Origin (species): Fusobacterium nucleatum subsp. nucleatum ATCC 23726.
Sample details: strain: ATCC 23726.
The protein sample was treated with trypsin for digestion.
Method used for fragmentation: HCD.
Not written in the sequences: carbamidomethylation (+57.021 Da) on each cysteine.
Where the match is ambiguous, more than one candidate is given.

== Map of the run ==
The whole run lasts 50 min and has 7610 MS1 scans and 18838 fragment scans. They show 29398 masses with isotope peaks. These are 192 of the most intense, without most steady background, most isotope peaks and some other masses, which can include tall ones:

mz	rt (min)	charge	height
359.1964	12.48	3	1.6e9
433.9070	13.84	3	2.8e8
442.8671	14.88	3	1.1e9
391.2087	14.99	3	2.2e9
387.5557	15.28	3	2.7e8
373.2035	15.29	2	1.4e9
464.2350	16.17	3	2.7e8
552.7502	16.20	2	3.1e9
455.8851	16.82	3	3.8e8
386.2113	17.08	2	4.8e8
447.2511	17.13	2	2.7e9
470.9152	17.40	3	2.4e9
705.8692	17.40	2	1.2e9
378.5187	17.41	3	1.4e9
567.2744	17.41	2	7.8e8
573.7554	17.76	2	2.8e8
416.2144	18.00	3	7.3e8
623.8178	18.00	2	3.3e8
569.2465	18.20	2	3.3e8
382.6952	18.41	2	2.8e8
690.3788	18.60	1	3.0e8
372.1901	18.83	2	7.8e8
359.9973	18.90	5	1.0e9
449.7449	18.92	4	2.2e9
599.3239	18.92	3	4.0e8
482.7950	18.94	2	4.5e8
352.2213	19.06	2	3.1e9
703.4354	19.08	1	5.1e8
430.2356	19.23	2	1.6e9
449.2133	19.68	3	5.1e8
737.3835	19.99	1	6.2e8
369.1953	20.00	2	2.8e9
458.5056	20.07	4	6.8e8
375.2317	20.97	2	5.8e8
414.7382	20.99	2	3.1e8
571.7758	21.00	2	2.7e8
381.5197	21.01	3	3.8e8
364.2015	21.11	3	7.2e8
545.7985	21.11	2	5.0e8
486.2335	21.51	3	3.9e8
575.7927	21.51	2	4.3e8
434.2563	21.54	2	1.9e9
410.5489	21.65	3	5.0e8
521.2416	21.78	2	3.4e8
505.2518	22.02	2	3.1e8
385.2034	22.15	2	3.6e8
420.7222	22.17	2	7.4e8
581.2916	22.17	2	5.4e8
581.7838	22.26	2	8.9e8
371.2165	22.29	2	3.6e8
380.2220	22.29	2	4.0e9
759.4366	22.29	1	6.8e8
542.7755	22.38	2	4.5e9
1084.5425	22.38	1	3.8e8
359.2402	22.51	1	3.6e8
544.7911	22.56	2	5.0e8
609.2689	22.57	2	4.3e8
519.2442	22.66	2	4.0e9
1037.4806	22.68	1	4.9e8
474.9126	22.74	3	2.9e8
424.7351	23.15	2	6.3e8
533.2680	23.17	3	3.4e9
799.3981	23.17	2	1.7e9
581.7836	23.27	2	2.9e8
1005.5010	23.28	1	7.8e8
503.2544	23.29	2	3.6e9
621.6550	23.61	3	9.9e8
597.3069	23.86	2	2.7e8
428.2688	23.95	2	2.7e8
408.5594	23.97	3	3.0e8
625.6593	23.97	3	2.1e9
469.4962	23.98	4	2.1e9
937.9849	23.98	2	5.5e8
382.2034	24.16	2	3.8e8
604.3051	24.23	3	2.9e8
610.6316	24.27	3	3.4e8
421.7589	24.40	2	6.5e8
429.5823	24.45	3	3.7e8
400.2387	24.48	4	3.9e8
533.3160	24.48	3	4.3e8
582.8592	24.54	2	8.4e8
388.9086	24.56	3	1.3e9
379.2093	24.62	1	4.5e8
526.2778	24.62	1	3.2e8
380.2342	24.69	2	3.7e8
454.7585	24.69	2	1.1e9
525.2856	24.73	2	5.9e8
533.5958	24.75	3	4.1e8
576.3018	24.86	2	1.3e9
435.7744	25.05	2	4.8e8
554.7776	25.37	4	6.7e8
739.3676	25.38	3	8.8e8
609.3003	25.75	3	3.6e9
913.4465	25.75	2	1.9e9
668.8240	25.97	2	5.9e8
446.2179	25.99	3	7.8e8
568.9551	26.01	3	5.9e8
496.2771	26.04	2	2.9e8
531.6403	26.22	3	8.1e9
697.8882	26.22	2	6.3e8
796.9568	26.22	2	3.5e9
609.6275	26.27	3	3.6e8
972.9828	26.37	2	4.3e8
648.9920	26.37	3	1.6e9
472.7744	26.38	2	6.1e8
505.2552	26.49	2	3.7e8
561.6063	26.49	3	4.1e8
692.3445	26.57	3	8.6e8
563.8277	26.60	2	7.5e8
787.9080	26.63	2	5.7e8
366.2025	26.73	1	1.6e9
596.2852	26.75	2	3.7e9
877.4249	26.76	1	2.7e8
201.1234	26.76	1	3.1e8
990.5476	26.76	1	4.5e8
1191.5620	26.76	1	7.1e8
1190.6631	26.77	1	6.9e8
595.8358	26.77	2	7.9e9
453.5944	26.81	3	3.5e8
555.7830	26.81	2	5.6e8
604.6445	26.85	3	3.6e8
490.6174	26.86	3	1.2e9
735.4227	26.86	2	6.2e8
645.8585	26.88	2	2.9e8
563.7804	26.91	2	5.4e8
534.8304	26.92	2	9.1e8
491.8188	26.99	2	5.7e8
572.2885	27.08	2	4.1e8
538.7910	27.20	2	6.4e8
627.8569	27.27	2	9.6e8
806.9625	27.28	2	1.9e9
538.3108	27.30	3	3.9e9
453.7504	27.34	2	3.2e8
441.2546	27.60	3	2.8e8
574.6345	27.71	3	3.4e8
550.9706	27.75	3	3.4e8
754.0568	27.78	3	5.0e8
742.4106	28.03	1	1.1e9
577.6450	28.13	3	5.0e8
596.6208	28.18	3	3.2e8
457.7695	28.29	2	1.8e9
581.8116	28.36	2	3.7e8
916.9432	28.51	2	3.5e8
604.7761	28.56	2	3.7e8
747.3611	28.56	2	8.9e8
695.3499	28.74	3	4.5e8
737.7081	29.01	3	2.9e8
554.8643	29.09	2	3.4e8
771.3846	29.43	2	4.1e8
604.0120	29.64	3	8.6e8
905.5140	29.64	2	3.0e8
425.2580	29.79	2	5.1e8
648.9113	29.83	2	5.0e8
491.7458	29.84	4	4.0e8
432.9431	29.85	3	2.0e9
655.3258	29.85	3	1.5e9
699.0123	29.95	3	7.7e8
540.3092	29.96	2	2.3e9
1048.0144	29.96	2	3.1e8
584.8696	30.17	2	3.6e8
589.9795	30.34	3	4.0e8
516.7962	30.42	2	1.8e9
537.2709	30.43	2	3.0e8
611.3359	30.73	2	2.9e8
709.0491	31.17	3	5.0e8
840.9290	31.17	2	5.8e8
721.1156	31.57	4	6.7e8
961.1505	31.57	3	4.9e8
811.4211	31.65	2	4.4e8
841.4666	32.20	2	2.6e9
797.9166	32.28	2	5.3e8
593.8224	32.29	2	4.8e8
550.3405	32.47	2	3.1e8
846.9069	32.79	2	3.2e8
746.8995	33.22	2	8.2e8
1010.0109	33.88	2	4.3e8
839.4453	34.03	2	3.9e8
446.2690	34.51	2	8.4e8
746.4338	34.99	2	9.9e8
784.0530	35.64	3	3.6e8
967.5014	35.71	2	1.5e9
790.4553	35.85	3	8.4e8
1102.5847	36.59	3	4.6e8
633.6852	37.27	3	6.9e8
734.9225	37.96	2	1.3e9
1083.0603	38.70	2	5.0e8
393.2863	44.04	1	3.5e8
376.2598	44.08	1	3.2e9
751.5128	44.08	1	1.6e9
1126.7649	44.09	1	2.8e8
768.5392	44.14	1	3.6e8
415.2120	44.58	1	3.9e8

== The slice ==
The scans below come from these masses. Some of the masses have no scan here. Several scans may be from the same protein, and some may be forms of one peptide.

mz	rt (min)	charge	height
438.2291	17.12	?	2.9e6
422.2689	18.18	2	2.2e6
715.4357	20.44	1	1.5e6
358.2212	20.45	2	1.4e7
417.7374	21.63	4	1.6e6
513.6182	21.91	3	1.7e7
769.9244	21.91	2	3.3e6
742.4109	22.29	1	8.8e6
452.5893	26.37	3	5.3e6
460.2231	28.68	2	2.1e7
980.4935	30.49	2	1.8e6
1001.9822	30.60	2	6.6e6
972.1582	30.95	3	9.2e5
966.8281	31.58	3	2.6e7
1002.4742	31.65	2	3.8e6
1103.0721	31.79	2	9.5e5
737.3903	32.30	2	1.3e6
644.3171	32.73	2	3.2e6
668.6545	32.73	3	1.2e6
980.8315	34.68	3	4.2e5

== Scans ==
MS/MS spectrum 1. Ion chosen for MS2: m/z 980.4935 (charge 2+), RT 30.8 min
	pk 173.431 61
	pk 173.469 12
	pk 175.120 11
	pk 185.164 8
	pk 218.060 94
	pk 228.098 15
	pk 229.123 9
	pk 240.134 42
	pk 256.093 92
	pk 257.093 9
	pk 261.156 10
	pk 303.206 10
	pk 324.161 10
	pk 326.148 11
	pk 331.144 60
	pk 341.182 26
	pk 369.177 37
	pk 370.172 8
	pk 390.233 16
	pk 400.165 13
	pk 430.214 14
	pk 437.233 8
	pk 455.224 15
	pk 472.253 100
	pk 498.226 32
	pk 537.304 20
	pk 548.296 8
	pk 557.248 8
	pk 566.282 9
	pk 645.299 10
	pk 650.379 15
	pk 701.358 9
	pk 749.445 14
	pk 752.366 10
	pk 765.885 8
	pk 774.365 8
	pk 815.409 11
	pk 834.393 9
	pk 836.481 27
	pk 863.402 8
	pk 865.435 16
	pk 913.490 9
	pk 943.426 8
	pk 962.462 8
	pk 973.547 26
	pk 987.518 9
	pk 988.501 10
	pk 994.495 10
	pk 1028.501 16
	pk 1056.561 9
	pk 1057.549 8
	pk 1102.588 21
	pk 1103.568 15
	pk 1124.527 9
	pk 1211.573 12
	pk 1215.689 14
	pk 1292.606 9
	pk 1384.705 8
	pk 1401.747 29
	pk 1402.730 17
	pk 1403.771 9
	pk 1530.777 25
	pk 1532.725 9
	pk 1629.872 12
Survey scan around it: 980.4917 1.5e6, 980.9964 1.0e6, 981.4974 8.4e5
Assignment: GCIVEGEIEHSVIFSGVK, probability 0.99
Ion assignments: b2 (218.06), y3 (303.21), b3 (331.14), y4 (390.23), b4 (430.21), y5 (537.30), y6 (650.38), y7 (749.45), y14++ (765.89), y8 (836.48), y9 (973.55), y10 (1102.59), y11 (1215.69), b12-H2O (1292.61), y13-NH3 (1384.71), y13 (1401.75), y14 (1530.78), y15 (1629.87)

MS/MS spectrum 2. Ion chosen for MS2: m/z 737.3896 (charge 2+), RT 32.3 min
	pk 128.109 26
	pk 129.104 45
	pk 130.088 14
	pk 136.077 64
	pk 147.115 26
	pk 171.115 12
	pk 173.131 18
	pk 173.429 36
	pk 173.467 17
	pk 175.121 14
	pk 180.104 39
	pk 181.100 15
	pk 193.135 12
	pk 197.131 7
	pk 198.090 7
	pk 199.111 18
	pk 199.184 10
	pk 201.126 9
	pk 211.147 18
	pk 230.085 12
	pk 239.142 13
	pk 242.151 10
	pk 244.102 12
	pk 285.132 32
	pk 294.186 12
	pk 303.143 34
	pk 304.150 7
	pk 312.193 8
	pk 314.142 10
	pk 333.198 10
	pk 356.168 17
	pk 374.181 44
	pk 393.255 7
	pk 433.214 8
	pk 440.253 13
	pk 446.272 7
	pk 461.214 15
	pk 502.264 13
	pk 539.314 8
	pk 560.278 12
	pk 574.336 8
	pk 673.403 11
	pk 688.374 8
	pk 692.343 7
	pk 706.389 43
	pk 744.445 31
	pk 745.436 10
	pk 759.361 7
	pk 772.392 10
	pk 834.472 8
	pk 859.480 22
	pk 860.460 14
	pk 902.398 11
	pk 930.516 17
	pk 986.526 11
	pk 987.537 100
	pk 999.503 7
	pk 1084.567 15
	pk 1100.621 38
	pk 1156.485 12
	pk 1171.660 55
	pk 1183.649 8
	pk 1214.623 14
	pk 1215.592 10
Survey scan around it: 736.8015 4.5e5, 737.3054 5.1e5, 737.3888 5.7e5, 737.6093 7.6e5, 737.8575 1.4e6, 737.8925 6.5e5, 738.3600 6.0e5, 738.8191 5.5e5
Assignment: IMELGADAVQLGTR, probability 0.99
Ion assignments: y1 (175.12), LGA internal (242.15), y3 (333.20), b3-H2O (356.17), b3 (374.18), y4 (446.27), y5 (574.34), y6 (673.40), y7 (744.45), y8 (859.48), y9 (930.52), y10 (987.54), y11 (1100.62)

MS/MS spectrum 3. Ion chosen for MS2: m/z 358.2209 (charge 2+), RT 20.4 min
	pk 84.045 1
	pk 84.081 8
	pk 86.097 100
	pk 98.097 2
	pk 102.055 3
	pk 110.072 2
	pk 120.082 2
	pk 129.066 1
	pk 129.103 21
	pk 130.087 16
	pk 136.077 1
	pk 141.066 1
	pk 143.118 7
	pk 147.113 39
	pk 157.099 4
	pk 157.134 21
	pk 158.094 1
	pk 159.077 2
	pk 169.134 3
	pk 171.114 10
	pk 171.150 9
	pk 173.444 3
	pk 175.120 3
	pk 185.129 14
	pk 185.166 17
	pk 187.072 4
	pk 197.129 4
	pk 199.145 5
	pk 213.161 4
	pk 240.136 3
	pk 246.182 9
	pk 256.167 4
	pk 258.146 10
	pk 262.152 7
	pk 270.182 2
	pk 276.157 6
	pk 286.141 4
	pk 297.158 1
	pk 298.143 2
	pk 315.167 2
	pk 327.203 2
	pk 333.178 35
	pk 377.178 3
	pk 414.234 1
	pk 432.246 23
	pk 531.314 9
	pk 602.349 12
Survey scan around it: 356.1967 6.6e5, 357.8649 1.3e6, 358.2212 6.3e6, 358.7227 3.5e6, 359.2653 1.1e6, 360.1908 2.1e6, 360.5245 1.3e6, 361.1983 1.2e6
Assignment: IAVVGEK, probability 0.99
Ion assignments: imm(E-H2O) (84.05), imm(K-NH3) (84.08), imm(L/I) (86.10), imm(E) (102.06), y1-H2O (129.10), y1-NH3 (130.09), AV-CO internal (143.12), y1 (147.11), VG internal (157.10), a2 (157.13), GE-CO internal (159.08), AV internal (171.11), VV-CO internal (171.15), b2 (185.13), GE internal (187.07), VV internal (199.15), VVG internal (256.17), y2-H2O (258.15), AVV internal (270.18), y2 (276.16), VGE internal (286.14), y3-H2O (315.17), AVVG internal (327.20), y3 (333.18), y4-H2O (414.23), y4 (432.25), y5 (531.31), y6 (602.35)

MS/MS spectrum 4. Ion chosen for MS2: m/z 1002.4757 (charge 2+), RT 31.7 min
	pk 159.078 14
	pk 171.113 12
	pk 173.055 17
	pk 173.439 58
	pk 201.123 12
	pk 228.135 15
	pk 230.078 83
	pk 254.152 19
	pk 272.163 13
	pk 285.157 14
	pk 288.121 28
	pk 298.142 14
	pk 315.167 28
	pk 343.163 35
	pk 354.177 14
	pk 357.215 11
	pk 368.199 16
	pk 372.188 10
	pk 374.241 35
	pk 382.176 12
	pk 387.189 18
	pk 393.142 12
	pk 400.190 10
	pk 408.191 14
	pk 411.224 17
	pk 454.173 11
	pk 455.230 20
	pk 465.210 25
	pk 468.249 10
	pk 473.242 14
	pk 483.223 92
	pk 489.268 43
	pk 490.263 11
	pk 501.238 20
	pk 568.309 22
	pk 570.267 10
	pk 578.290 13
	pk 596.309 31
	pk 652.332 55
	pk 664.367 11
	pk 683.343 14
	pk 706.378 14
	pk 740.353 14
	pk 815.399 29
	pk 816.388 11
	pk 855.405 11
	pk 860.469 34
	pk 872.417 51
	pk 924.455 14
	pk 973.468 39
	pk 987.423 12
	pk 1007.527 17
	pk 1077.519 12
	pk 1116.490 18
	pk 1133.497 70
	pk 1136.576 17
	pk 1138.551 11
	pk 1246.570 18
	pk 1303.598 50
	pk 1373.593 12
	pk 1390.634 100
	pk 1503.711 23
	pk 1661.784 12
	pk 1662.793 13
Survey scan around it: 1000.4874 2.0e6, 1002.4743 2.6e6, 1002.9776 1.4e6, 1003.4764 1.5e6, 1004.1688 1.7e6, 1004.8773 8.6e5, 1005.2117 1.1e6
Assignment: N[+0.9840]GGLGTISGICTGYYDNLK, probability 0.99
Ion assignments: GT internal (159.08), GL internal (171.11), b2 (173.06), IS internal (201.12), NL internal (228.14), b3 (230.08), LGT-H2O internal (254.15), LGT internal (272.16), GGLG internal (285.16), a4 (315.17), b4 (343.16), y3-NH3 (357.22), a5 (372.19), y3 (374.24), b5-H2O (382.18), YDN internal (393.14), b5 (400.19), b6-H2O (483.22), y4 (489.27), b6 (501.24), b7-H2O (596.31), y5 (652.33), b8-H2O (683.34), b9-H2O (740.35), y6 (815.40), y7-NH3 (855.41), y7 (872.42), y8 (973.47), y9 (1133.50), y10 (1246.57), y11 (1303.60), y12-NH3 (1373.59), y12 (1390.63), y13 (1503.71), y15 (1661.78), y15 iso1 (1662.79)

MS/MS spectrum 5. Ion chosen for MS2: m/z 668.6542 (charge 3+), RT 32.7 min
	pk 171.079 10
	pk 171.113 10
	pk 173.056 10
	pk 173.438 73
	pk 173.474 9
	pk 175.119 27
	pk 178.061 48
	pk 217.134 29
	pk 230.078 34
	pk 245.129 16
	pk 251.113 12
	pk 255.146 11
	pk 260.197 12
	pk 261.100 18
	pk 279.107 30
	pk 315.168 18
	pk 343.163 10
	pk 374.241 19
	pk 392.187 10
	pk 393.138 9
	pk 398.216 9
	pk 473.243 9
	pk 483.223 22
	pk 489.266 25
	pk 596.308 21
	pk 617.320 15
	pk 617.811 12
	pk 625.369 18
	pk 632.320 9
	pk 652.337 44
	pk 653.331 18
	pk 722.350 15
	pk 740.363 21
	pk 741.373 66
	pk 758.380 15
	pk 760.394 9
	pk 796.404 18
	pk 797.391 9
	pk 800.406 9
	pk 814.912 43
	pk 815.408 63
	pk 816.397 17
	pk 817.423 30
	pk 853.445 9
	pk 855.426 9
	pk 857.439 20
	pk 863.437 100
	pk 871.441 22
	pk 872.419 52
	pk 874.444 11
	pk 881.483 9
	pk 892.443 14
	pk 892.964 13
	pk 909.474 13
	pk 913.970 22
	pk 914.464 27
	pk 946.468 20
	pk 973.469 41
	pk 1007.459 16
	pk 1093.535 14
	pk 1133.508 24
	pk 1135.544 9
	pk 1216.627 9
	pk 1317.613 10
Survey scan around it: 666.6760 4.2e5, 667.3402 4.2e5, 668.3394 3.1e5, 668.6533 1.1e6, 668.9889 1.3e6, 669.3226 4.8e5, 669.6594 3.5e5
Same neutral mass as scan 4, at another charge. Recurring here: scan 4's b4, y3, y4, y5, y6, y7, y8 and y9.
Assignment: N[+0.9840]GGLGTISGICTGYYDNLK, probability 0.99
Ion assignments: b2 (173.06), b3 (230.08), y2 (260.20), a4 (315.17), b4 (343.16), y3 (374.24), b6-H2O (483.22), y4 (489.27), b7-H2O (596.31), y5 (652.34), b9-H2O (740.36), b9 (758.38), y6-H2O (797.39), y6 (815.41), b10-H2O (853.45), b10 (871.44), y7 (872.42), y8 (973.47), y9 (1133.51)

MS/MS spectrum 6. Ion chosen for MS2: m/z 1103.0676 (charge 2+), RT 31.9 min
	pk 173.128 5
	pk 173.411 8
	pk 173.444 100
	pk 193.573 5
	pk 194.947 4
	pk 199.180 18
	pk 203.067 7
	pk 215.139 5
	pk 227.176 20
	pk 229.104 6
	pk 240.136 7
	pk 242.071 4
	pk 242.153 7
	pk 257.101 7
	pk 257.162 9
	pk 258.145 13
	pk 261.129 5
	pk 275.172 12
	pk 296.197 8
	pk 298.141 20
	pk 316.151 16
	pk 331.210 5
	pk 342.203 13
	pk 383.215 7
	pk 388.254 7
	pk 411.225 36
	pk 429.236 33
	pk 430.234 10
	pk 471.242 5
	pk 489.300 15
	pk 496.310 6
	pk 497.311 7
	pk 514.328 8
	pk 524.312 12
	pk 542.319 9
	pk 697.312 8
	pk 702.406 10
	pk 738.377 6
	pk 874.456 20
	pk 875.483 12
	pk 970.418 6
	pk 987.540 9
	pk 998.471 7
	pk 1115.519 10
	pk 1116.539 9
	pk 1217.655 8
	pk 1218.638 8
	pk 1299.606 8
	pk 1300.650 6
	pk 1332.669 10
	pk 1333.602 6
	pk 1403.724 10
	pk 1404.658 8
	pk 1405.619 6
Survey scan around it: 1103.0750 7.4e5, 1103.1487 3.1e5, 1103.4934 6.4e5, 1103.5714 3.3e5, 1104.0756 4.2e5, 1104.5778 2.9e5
Assignment: IIDSIIM[+15.9949]ADTEIGDNVTIQK, probability 0.99
Ion assignments: a2 (199.18), DS internal (203.07), TI internal (215.14), b2 (227.18), y2-H2O (257.16), y2-NH3 (258.15), IM[+15.9949] internal (261.13), y2 (275.17), IDS-H2O internal (298.14), IDS internal (316.15), b3 (342.20), y3 (388.25), b4-H2O (411.23), b4 (429.24), y4 (489.30), a5 (514.33), b5-H2O (524.31), b5 (542.32), y6 (702.41), y8 (874.46), y9 (987.54), y11 (1217.66), y12 (1332.67), y13 (1403.72)

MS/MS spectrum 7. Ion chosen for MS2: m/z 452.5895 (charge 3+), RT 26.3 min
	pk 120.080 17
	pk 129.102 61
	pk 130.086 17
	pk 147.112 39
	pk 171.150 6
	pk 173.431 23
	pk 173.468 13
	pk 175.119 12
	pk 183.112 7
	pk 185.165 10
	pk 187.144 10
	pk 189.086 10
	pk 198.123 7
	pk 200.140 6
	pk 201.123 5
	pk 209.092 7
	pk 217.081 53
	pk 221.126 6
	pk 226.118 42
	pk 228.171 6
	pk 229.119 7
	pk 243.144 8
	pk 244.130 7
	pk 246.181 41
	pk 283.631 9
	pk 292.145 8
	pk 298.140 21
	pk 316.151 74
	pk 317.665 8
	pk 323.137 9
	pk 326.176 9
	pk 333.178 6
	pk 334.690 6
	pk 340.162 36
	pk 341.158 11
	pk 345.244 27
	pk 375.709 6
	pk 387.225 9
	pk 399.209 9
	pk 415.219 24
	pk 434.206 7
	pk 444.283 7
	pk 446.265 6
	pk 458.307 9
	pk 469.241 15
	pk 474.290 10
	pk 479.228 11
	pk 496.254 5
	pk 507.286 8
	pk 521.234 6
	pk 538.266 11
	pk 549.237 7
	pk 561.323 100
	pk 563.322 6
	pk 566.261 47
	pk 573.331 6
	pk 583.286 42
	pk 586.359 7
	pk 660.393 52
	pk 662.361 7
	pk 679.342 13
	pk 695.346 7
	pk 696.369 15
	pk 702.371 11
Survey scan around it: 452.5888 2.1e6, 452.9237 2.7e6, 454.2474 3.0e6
Assignment: DKPQNLVSEVVK, probability 0.99
Ion assignments: y1-H2O (129.10), y1-NH3 (130.09), y1 (147.11), SE-CO internal (189.09), EV-CO internal (201.12), SE internal (217.08), b2-H2O (226.12), y2-H2O (228.17), EV internal (229.12), b2 (244.13), y2 (246.18), b5-NH3++ (283.63), b5++ (292.15), VSE-H2O internal (298.14), VSE internal (316.15), PQN internal (340.16), VSEV internal (415.22), b4 (469.24), y4 (474.29), y5 (561.32), b5-NH3 (566.26), b5 (583.29), y6 (660.39), b6-NH3 (679.34), b6 (696.37)

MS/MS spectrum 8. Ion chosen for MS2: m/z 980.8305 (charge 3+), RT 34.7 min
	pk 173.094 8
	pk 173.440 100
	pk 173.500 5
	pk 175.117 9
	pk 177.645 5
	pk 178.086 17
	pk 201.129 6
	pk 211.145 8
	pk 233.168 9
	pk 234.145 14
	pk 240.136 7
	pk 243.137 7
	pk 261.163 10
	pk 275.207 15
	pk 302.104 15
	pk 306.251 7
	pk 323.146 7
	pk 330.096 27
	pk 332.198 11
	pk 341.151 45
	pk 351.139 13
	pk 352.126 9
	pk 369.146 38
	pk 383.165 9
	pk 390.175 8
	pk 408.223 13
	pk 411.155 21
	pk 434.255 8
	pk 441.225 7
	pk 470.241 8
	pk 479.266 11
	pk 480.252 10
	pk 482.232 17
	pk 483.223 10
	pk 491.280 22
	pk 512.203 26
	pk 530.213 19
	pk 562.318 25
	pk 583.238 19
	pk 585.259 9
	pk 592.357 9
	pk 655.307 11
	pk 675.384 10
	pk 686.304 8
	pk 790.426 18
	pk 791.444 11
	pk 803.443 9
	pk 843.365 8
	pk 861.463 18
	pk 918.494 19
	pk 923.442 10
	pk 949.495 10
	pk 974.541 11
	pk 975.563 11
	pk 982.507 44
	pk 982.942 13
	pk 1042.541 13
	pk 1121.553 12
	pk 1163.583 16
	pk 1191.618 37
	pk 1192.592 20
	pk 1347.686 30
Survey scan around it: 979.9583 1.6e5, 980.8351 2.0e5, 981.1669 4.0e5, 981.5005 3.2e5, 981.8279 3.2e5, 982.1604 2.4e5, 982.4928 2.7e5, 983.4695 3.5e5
Assignment: [+42.0106]-YYIEKPIVQGGM[+15.9949]GVGVSWDQLAGTVSK, probability 0.35 / none of these, probability 0.65
Ion assignments: a1 (178.09), y2 (234.15), a2 (341.15), b2-H2O (351.14), b2 (369.15), y4 (434.26), b3 (482.23), y5 (491.28), y6 (562.32), y9 (918.49), b7 (949.50), y11 (1191.62), y13 (1347.69)

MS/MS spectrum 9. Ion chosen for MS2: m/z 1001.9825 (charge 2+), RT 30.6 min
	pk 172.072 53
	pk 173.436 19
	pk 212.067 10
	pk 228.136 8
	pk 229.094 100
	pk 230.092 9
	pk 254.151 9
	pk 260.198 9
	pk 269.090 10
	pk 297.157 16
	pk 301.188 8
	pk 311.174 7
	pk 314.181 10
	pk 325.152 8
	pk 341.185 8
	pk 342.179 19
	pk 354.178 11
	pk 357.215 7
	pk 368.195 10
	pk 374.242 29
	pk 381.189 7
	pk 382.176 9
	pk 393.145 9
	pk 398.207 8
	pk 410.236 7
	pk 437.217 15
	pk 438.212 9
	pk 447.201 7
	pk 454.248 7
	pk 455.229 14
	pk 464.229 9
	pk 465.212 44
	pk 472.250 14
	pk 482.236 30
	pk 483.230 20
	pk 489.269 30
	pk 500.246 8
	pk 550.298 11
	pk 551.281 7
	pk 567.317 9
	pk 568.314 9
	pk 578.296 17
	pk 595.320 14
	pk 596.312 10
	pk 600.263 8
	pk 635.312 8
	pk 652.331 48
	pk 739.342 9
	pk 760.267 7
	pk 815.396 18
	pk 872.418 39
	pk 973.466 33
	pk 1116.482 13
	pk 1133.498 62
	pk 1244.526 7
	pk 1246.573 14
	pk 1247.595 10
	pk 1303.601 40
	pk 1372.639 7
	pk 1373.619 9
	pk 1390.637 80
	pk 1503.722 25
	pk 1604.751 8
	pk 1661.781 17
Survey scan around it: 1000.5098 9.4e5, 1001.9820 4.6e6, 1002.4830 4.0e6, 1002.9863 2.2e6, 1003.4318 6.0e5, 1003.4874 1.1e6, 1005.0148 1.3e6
Relative to scan 4, the neutral mass is about 0.99 Da lighter. Shared peaks include that scan's y7, y8, y9, y10, y11, y12, y13 and y15. Moved by the same mass: that scan's b2 to 172.07, b3 to 229.09, b4 to 342.18, b6 to 500.25.
Assignment: NGGLGTISGICTGYYDNLK, probability 0.99
Ion assignments: b2 (172.07), b3-NH3 (212.07), NL internal (228.14), b3 (229.09), y2 (260.20), a4 (314.18), b4-NH3 (325.15), b4 (342.18), y3-NH3 (357.22), y3 (374.24), b5-H2O (381.19), b5-NH3 (382.18), YDN internal (393.15), a6 (472.25), b6-H2O (482.24), y4 (489.27), b6 (500.25), b7-H2O (595.32), b7-NH3 (596.31), y5-NH3 (635.31), y5 (652.33), y6 (815.40), y7 (872.42), y8 (973.47), y9-NH3 (1116.48), y9 (1133.50), y10 (1246.57), y11 (1303.60), y12-H2O (1372.64), y12-NH3 (1373.62), y12 (1390.64), y13 (1503.72), y14 (1604.75), y15 (1661.78)

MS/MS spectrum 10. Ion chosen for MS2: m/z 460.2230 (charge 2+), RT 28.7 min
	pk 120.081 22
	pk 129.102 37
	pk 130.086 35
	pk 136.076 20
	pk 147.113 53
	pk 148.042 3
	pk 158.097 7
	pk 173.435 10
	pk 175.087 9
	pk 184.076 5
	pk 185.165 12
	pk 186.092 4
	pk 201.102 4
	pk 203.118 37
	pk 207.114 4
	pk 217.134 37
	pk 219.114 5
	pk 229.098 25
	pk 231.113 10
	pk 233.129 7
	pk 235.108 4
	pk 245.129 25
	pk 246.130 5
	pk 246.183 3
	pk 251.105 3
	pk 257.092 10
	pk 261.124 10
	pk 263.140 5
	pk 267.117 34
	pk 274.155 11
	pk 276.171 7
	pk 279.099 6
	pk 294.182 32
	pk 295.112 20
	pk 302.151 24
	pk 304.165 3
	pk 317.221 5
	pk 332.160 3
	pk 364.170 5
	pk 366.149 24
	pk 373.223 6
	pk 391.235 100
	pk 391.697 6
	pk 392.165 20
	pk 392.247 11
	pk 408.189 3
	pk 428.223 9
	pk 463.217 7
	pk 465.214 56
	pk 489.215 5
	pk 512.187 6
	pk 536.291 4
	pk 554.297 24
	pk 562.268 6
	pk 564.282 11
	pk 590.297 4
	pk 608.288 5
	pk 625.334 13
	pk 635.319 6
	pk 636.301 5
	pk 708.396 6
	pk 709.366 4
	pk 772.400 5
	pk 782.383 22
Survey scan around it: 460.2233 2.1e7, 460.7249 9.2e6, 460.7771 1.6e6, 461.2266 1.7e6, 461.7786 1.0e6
Assignment: M[+15.9949]FAYPFK, probability 0.99
Ion assignments: imm(F) (120.08), y1-H2O (129.10), y1-NH3 (130.09), imm(Y) (136.08), y1 (147.11), AY-CO internal (207.11), PF-CO internal (217.13), FA internal (219.11), b2-CH4SO (231.11), YP-CO internal (233.13), AY internal (235.11), PF internal (245.13), YP internal (261.12), a2 (267.12), y2-H2O (276.17), y2 (294.18), b2 (295.11), b3-CH4SO (302.15), AYP internal (332.16), b3 (366.15), y3-H2O (373.22), y3 (391.24), YPF internal (408.19), p-CH4SO++ (428.22), b4-CH4SO (465.21), y4-H2O (536.29), y4 (554.30), b5-CH4SO (562.27), y5 (625.33), y6 (772.40)

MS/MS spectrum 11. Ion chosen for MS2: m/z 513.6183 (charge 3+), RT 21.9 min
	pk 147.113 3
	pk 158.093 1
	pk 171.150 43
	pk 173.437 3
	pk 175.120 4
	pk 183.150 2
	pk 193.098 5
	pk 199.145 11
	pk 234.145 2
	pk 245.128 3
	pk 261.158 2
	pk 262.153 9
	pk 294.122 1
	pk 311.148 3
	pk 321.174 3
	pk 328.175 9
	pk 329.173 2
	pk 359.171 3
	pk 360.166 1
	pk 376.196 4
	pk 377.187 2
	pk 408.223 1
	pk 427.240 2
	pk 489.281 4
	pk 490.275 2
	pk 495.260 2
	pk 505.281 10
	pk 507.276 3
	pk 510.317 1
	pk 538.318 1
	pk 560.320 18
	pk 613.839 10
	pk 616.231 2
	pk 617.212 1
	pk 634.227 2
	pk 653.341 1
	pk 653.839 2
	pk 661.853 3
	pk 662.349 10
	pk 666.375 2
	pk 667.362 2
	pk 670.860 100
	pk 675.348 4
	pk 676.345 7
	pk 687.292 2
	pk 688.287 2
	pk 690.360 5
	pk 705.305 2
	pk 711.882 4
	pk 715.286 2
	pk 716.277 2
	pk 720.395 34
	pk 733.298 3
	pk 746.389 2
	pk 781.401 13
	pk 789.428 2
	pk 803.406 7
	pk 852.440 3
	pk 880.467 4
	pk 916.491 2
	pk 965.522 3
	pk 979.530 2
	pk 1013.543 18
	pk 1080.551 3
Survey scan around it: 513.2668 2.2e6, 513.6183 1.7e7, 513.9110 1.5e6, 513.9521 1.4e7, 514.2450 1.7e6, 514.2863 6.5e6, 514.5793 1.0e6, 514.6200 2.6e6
Assignment: VVNGRPIGADALNSR, probability 0.99
Ion assignments: y1-NH3 (158.09), a2 (171.15), y1 (175.12), b2 (199.15), y2-NH3 (245.13), y2 (262.15), NGR internal (328.18), y6-H2O++ (329.17), y3-NH3 (359.17), y3 (376.20), y4 (489.28), b10++ (490.28), y10++ (507.28), y5 (560.32), y12++ (613.84), y13-H2O++ (661.85), y13-NH3++ (662.35), y13++ (670.86), y6 (675.35), y14-NH3++ (711.88), y14++ (720.40), y7 (746.39), y8 (803.41), y9 (916.49), b10 (979.53), y10 (1013.54)

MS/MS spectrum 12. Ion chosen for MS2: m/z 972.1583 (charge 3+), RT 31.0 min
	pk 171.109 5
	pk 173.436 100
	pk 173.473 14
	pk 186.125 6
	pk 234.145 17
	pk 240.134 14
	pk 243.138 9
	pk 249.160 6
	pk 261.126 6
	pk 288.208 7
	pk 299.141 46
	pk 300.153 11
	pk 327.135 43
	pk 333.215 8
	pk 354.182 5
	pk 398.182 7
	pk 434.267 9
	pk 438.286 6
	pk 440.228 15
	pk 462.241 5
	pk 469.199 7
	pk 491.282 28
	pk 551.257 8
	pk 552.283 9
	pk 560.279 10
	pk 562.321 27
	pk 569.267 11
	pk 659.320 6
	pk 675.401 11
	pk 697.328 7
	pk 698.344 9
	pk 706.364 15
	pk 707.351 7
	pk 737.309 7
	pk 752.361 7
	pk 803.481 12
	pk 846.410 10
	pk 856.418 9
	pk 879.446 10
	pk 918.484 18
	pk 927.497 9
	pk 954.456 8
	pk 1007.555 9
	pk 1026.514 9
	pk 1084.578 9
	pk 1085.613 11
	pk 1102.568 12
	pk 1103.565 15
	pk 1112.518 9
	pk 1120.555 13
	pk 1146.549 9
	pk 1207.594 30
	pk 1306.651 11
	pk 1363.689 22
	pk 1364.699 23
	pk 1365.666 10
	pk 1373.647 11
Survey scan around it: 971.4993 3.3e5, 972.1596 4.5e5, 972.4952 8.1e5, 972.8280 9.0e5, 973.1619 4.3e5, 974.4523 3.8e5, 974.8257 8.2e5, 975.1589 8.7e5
Assignment: YYIEKPIVQGGM[+15.9949]GVGVSW[+15.9949]DQLAGTVSK, probability 0.70 / none of these, probability 0.30
Ion assignments: y2 (234.15), a2 (299.14), b2 (327.14), y3 (333.22), y4 (434.27), y5 (491.28), b4-H2O (551.26), y10-NH3++ (552.28), y6 (562.32), b4 (569.27), y7 (675.40), b12++ (698.34), y9 (918.48), y10-H2O (1102.57), y10-H2O iso1 (1103.57), y10 (1120.56), y11 (1207.59), y12 (1306.65), y13 (1363.69), y13 iso1 (1364.70)

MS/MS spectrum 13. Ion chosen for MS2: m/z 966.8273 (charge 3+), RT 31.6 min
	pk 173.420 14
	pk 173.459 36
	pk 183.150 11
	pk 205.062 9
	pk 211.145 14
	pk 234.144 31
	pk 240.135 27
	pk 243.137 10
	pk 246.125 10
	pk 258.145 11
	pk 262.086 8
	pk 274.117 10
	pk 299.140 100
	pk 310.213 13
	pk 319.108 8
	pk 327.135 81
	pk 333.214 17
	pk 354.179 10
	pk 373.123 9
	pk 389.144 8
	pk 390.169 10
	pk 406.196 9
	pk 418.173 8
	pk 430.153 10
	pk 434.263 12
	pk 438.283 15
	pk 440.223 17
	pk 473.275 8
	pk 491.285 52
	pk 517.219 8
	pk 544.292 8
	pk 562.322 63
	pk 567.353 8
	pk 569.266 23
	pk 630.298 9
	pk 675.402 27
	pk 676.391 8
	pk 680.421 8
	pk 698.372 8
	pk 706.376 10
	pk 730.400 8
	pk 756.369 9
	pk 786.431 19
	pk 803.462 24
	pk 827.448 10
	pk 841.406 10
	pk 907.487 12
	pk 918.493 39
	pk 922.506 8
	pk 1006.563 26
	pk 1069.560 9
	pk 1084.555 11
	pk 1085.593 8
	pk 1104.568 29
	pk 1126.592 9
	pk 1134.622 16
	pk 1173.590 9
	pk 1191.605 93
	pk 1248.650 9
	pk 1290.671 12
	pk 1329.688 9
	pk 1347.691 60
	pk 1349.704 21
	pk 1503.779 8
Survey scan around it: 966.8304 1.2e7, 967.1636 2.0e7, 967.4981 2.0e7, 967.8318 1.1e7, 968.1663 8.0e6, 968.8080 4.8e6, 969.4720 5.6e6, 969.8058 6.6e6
Assignment: YYIEKPIVQGGM[+15.9949]GVGVSWDQLAGTVSK, probability 0.99
Ion assignments: PI-CO internal (183.15), PI internal (211.15), y2 (234.14), EK-H2O internal (240.14), SW-CO internal (246.13), EK internal (258.15), GGM[+15.9949] internal (262.09), SW internal (274.12), a2 (299.14), PIV internal (310.21), GGM[+15.9949]G internal (319.11), b2 (327.14), y3 (333.21), SWD internal (389.14), YIE internal (406.20), y4 (434.26), b3 (440.22), y5-H2O (473.28), y5 (491.29), y6 (562.32), b4 (569.27), y7 (675.40), y8-NH3 (786.43), y8 (803.46), b7 (907.49), y9 (918.49), b8 (1006.56), y10 (1104.57), b9 (1134.62), y11-H2O (1173.59), y11 (1191.61), b11 (1248.65), y12 (1290.67), y13-H2O (1329.69), y13 (1347.69), y15 (1503.78)

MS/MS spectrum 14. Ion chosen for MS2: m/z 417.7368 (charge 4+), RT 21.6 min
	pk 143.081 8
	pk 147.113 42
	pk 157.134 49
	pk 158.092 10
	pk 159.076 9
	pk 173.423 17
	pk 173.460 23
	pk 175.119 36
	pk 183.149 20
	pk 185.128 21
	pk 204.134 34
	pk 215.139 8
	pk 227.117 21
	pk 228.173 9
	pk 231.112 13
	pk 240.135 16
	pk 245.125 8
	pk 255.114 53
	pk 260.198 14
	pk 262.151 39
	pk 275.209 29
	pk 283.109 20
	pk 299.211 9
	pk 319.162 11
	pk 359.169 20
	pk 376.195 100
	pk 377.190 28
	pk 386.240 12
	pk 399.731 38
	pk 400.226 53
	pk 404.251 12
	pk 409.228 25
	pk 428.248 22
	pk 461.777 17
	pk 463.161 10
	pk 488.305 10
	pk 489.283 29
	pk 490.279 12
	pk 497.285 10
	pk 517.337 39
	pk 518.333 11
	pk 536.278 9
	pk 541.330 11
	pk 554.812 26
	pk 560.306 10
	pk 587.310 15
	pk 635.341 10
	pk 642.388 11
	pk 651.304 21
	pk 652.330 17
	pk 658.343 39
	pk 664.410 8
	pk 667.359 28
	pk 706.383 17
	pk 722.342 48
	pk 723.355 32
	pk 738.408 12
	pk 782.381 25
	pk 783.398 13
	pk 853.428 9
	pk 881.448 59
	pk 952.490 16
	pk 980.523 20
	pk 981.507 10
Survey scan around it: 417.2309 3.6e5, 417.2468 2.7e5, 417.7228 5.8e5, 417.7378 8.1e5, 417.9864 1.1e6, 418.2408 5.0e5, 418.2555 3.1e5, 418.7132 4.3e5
Compared with scan 11, the neutral mass is about 129.09 Da heavier. Shared peaks include that scan's y1, y2, y3, y4 and y5. Moved by the same mass, divided by the ion's charge: scan 11's b10++ to 554.81 (b11++ here).
Assignment: KVVN[+0.9840]GRPIGADALNSR, probability 0.80 / none of these, probability 0.20
Ion assignments: y1-NH3 (158.09), y1 (175.12), b2 (228.17), y2-NH3 (245.13), y2 (262.15), y3-NH3 (359.17), y3 (376.20), b9++ (461.78), y4 (489.28), b11++ (554.81), y5 (560.31), b15-H2O++ (738.41)

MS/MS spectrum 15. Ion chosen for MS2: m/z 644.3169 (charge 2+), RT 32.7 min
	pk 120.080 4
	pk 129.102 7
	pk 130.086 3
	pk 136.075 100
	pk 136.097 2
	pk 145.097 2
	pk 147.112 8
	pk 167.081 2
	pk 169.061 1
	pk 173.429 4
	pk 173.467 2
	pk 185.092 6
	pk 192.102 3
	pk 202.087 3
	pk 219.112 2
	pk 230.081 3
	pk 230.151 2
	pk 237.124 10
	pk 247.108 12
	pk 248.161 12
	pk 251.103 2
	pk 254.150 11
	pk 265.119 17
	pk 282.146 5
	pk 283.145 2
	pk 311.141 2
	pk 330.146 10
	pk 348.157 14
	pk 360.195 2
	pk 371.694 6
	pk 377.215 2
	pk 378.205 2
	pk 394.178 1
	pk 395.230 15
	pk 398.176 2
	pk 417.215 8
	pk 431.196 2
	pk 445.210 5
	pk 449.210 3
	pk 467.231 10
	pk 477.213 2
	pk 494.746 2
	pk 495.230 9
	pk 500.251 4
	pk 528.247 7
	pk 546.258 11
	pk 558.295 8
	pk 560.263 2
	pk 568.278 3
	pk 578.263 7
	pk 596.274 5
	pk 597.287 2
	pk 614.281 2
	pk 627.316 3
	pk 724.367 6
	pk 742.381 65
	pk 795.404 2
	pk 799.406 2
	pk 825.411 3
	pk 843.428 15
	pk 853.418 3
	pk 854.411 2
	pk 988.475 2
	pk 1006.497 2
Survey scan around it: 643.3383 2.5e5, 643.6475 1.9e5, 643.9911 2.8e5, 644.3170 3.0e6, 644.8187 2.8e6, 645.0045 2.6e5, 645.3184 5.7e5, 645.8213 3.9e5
Assignment: [-17.0265]-QGIYTPSYFTK, probability 0.99
Ion assignments: imm(F) (120.08), y1-H2O (129.10), y1-NH3 (130.09), imm(Y) (136.08), y1 (147.11), PS-H2O internal (167.08), b2 (169.06), PS internal (185.09), y2-H2O (230.15), y2 (248.16), SY internal (251.10), a3 (254.15), b3-NH3 (265.12), b3 (282.15), YF-CO internal (283.15), YF internal (311.14), PSY-H2O internal (330.15), PSY internal (348.16), y6++ (371.69), y3-NH3 (378.21), y3 (395.23), SYF internal (398.18), a4 (417.22), b4 (445.21), y8-H2O++ (494.75), b5-H2O (528.25), b5 (546.26), y4 (558.30), PSYFT internal (596.27), y5-H2O (627.32), y6-H2O (724.37), y6 (742.38), y7-H2O (825.41), y7 (843.43), y8-H2O (988.48), y8 (1006.50)

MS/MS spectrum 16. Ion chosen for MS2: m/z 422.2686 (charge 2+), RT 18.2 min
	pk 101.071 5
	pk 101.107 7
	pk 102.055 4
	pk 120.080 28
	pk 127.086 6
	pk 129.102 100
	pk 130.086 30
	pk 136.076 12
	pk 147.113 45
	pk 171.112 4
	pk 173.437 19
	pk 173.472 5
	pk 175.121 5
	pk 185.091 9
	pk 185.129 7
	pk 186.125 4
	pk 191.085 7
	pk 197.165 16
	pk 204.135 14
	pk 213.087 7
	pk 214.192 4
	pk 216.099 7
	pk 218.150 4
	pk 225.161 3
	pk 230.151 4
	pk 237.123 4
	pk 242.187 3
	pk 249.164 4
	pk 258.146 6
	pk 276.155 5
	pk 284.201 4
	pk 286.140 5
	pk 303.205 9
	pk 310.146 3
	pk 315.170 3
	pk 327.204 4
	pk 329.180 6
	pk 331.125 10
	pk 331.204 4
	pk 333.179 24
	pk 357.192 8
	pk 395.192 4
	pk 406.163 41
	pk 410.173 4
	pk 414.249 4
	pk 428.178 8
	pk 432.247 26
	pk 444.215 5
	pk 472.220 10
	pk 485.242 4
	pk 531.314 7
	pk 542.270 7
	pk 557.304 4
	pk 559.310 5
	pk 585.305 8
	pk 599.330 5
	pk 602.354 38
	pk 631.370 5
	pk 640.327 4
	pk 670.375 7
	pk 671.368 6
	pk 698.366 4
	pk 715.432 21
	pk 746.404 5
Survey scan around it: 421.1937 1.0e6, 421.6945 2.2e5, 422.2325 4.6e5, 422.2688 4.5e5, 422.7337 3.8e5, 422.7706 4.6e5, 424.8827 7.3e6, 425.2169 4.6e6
Relative to scan 3, this peptide measures about 128.10 Da heavier. Recurring here: that scan's y1, y2, y3, y4, y5 and y6.
Assignment: KIAVVGEK, probability 0.99
Ion assignments: a1 (101.11), imm(E) (102.06), y1-H2O (129.10), y1-NH3 (130.09), y1 (147.11), a2 (214.19), b2-NH3 (225.16), b2 (242.19), y2-H2O (258.15), y2 (276.16), VGE internal (286.14), y3-H2O (315.17), AVVG internal (327.20), y3 (333.18), y4 (432.25), y5 (531.31), y6 (602.35), y7 (715.43)

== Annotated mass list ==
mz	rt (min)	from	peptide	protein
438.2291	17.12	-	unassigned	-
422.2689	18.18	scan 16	KIAVVGEK	glgC
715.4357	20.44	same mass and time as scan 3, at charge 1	IAVVGEK	glgC
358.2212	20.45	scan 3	IAVVGEK	glgC
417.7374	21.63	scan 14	KVVN[+0.9840]GRPIGADALNSR (uncertain)	Oxidoreductase, 2-nitropropane dioxygenase family protein (D5RAS2), if the peptide is right
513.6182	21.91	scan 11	VVNGRPIGADALNSR	Oxidoreductase, 2-nitropropane dioxygenase family protein (D5RAS2)
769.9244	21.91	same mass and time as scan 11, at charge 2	VVNGRPIGADALNSR	Oxidoreductase, 2-nitropropane dioxygenase family protein (D5RAS2)
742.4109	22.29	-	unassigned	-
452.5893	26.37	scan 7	DKPQNLVSEVVK	Putative phage tail component domain protein (D5RDQ1)
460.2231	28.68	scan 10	M[+15.9949]FAYPFK	glgC
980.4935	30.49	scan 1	GCIVEGEIEHSVIFSGVK	glgC
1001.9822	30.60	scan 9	NGGLGTISGICTGYYDNLK	Oxidoreductase, 2-nitropropane dioxygenase family protein (D5RAS2)
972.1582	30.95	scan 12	YYIEKPIVQGGM[+15.9949]GVGVSW[+15.9949]DQLAGTVSK (uncertain)	Oxidoreductase, 2-nitropropane dioxygenase family protein (D5RAS2), if the peptide is right
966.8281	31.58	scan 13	YYIEKPIVQGGM[+15.9949]GVGVSWDQLAGTVSK	Oxidoreductase, 2-nitropropane dioxygenase family protein (D5RAS2)
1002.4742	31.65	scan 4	N[+0.9840]GGLGTISGICTGYYDNLK	Oxidoreductase, 2-nitropropane dioxygenase family protein (D5RAS2)
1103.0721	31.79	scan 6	IIDSIIM[+15.9949]ADTEIGDNVTIQK	glgC
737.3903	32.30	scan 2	IMELGADAVQLGTR	a variant or close relative of Oxidoreductase, 2-nitropropane dioxygenase family protein (D5RAS2)
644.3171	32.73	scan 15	[-17.0265]-QGIYTPSYFTK	glgC
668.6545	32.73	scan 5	N[+0.9840]GGLGTISGICTGYYDNLK	Oxidoreductase, 2-nitropropane dioxygenase family protein (D5RAS2)
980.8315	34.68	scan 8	[+42.0106]-YYIEKPIVQGGM[+15.9949]GVGVSWDQLAGTVSK (only a guess)	Oxidoreductase, 2-nitropropane dioxygenase family protein (D5RAS2), if the peptide is right

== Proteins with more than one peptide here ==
- Scans 1, 3, 6, 10, 15 and 16: 6 peptides of Glucose-1-phosphate adenylyltransferase (glgC, Q8RF63). These scans cover residues 237-243, 282-292, 304-321, 328-347 and 367-374 of its 384 residues.
- Scans 2, 4, 5, 9, 11 and 13: 4 peptides of Oxidoreductase, 2-nitropropane dioxygenase family protein (HMPREF0397_0307, D5RAS2) or of its close relatives. Scans 8, 12 and 14 may belong here too.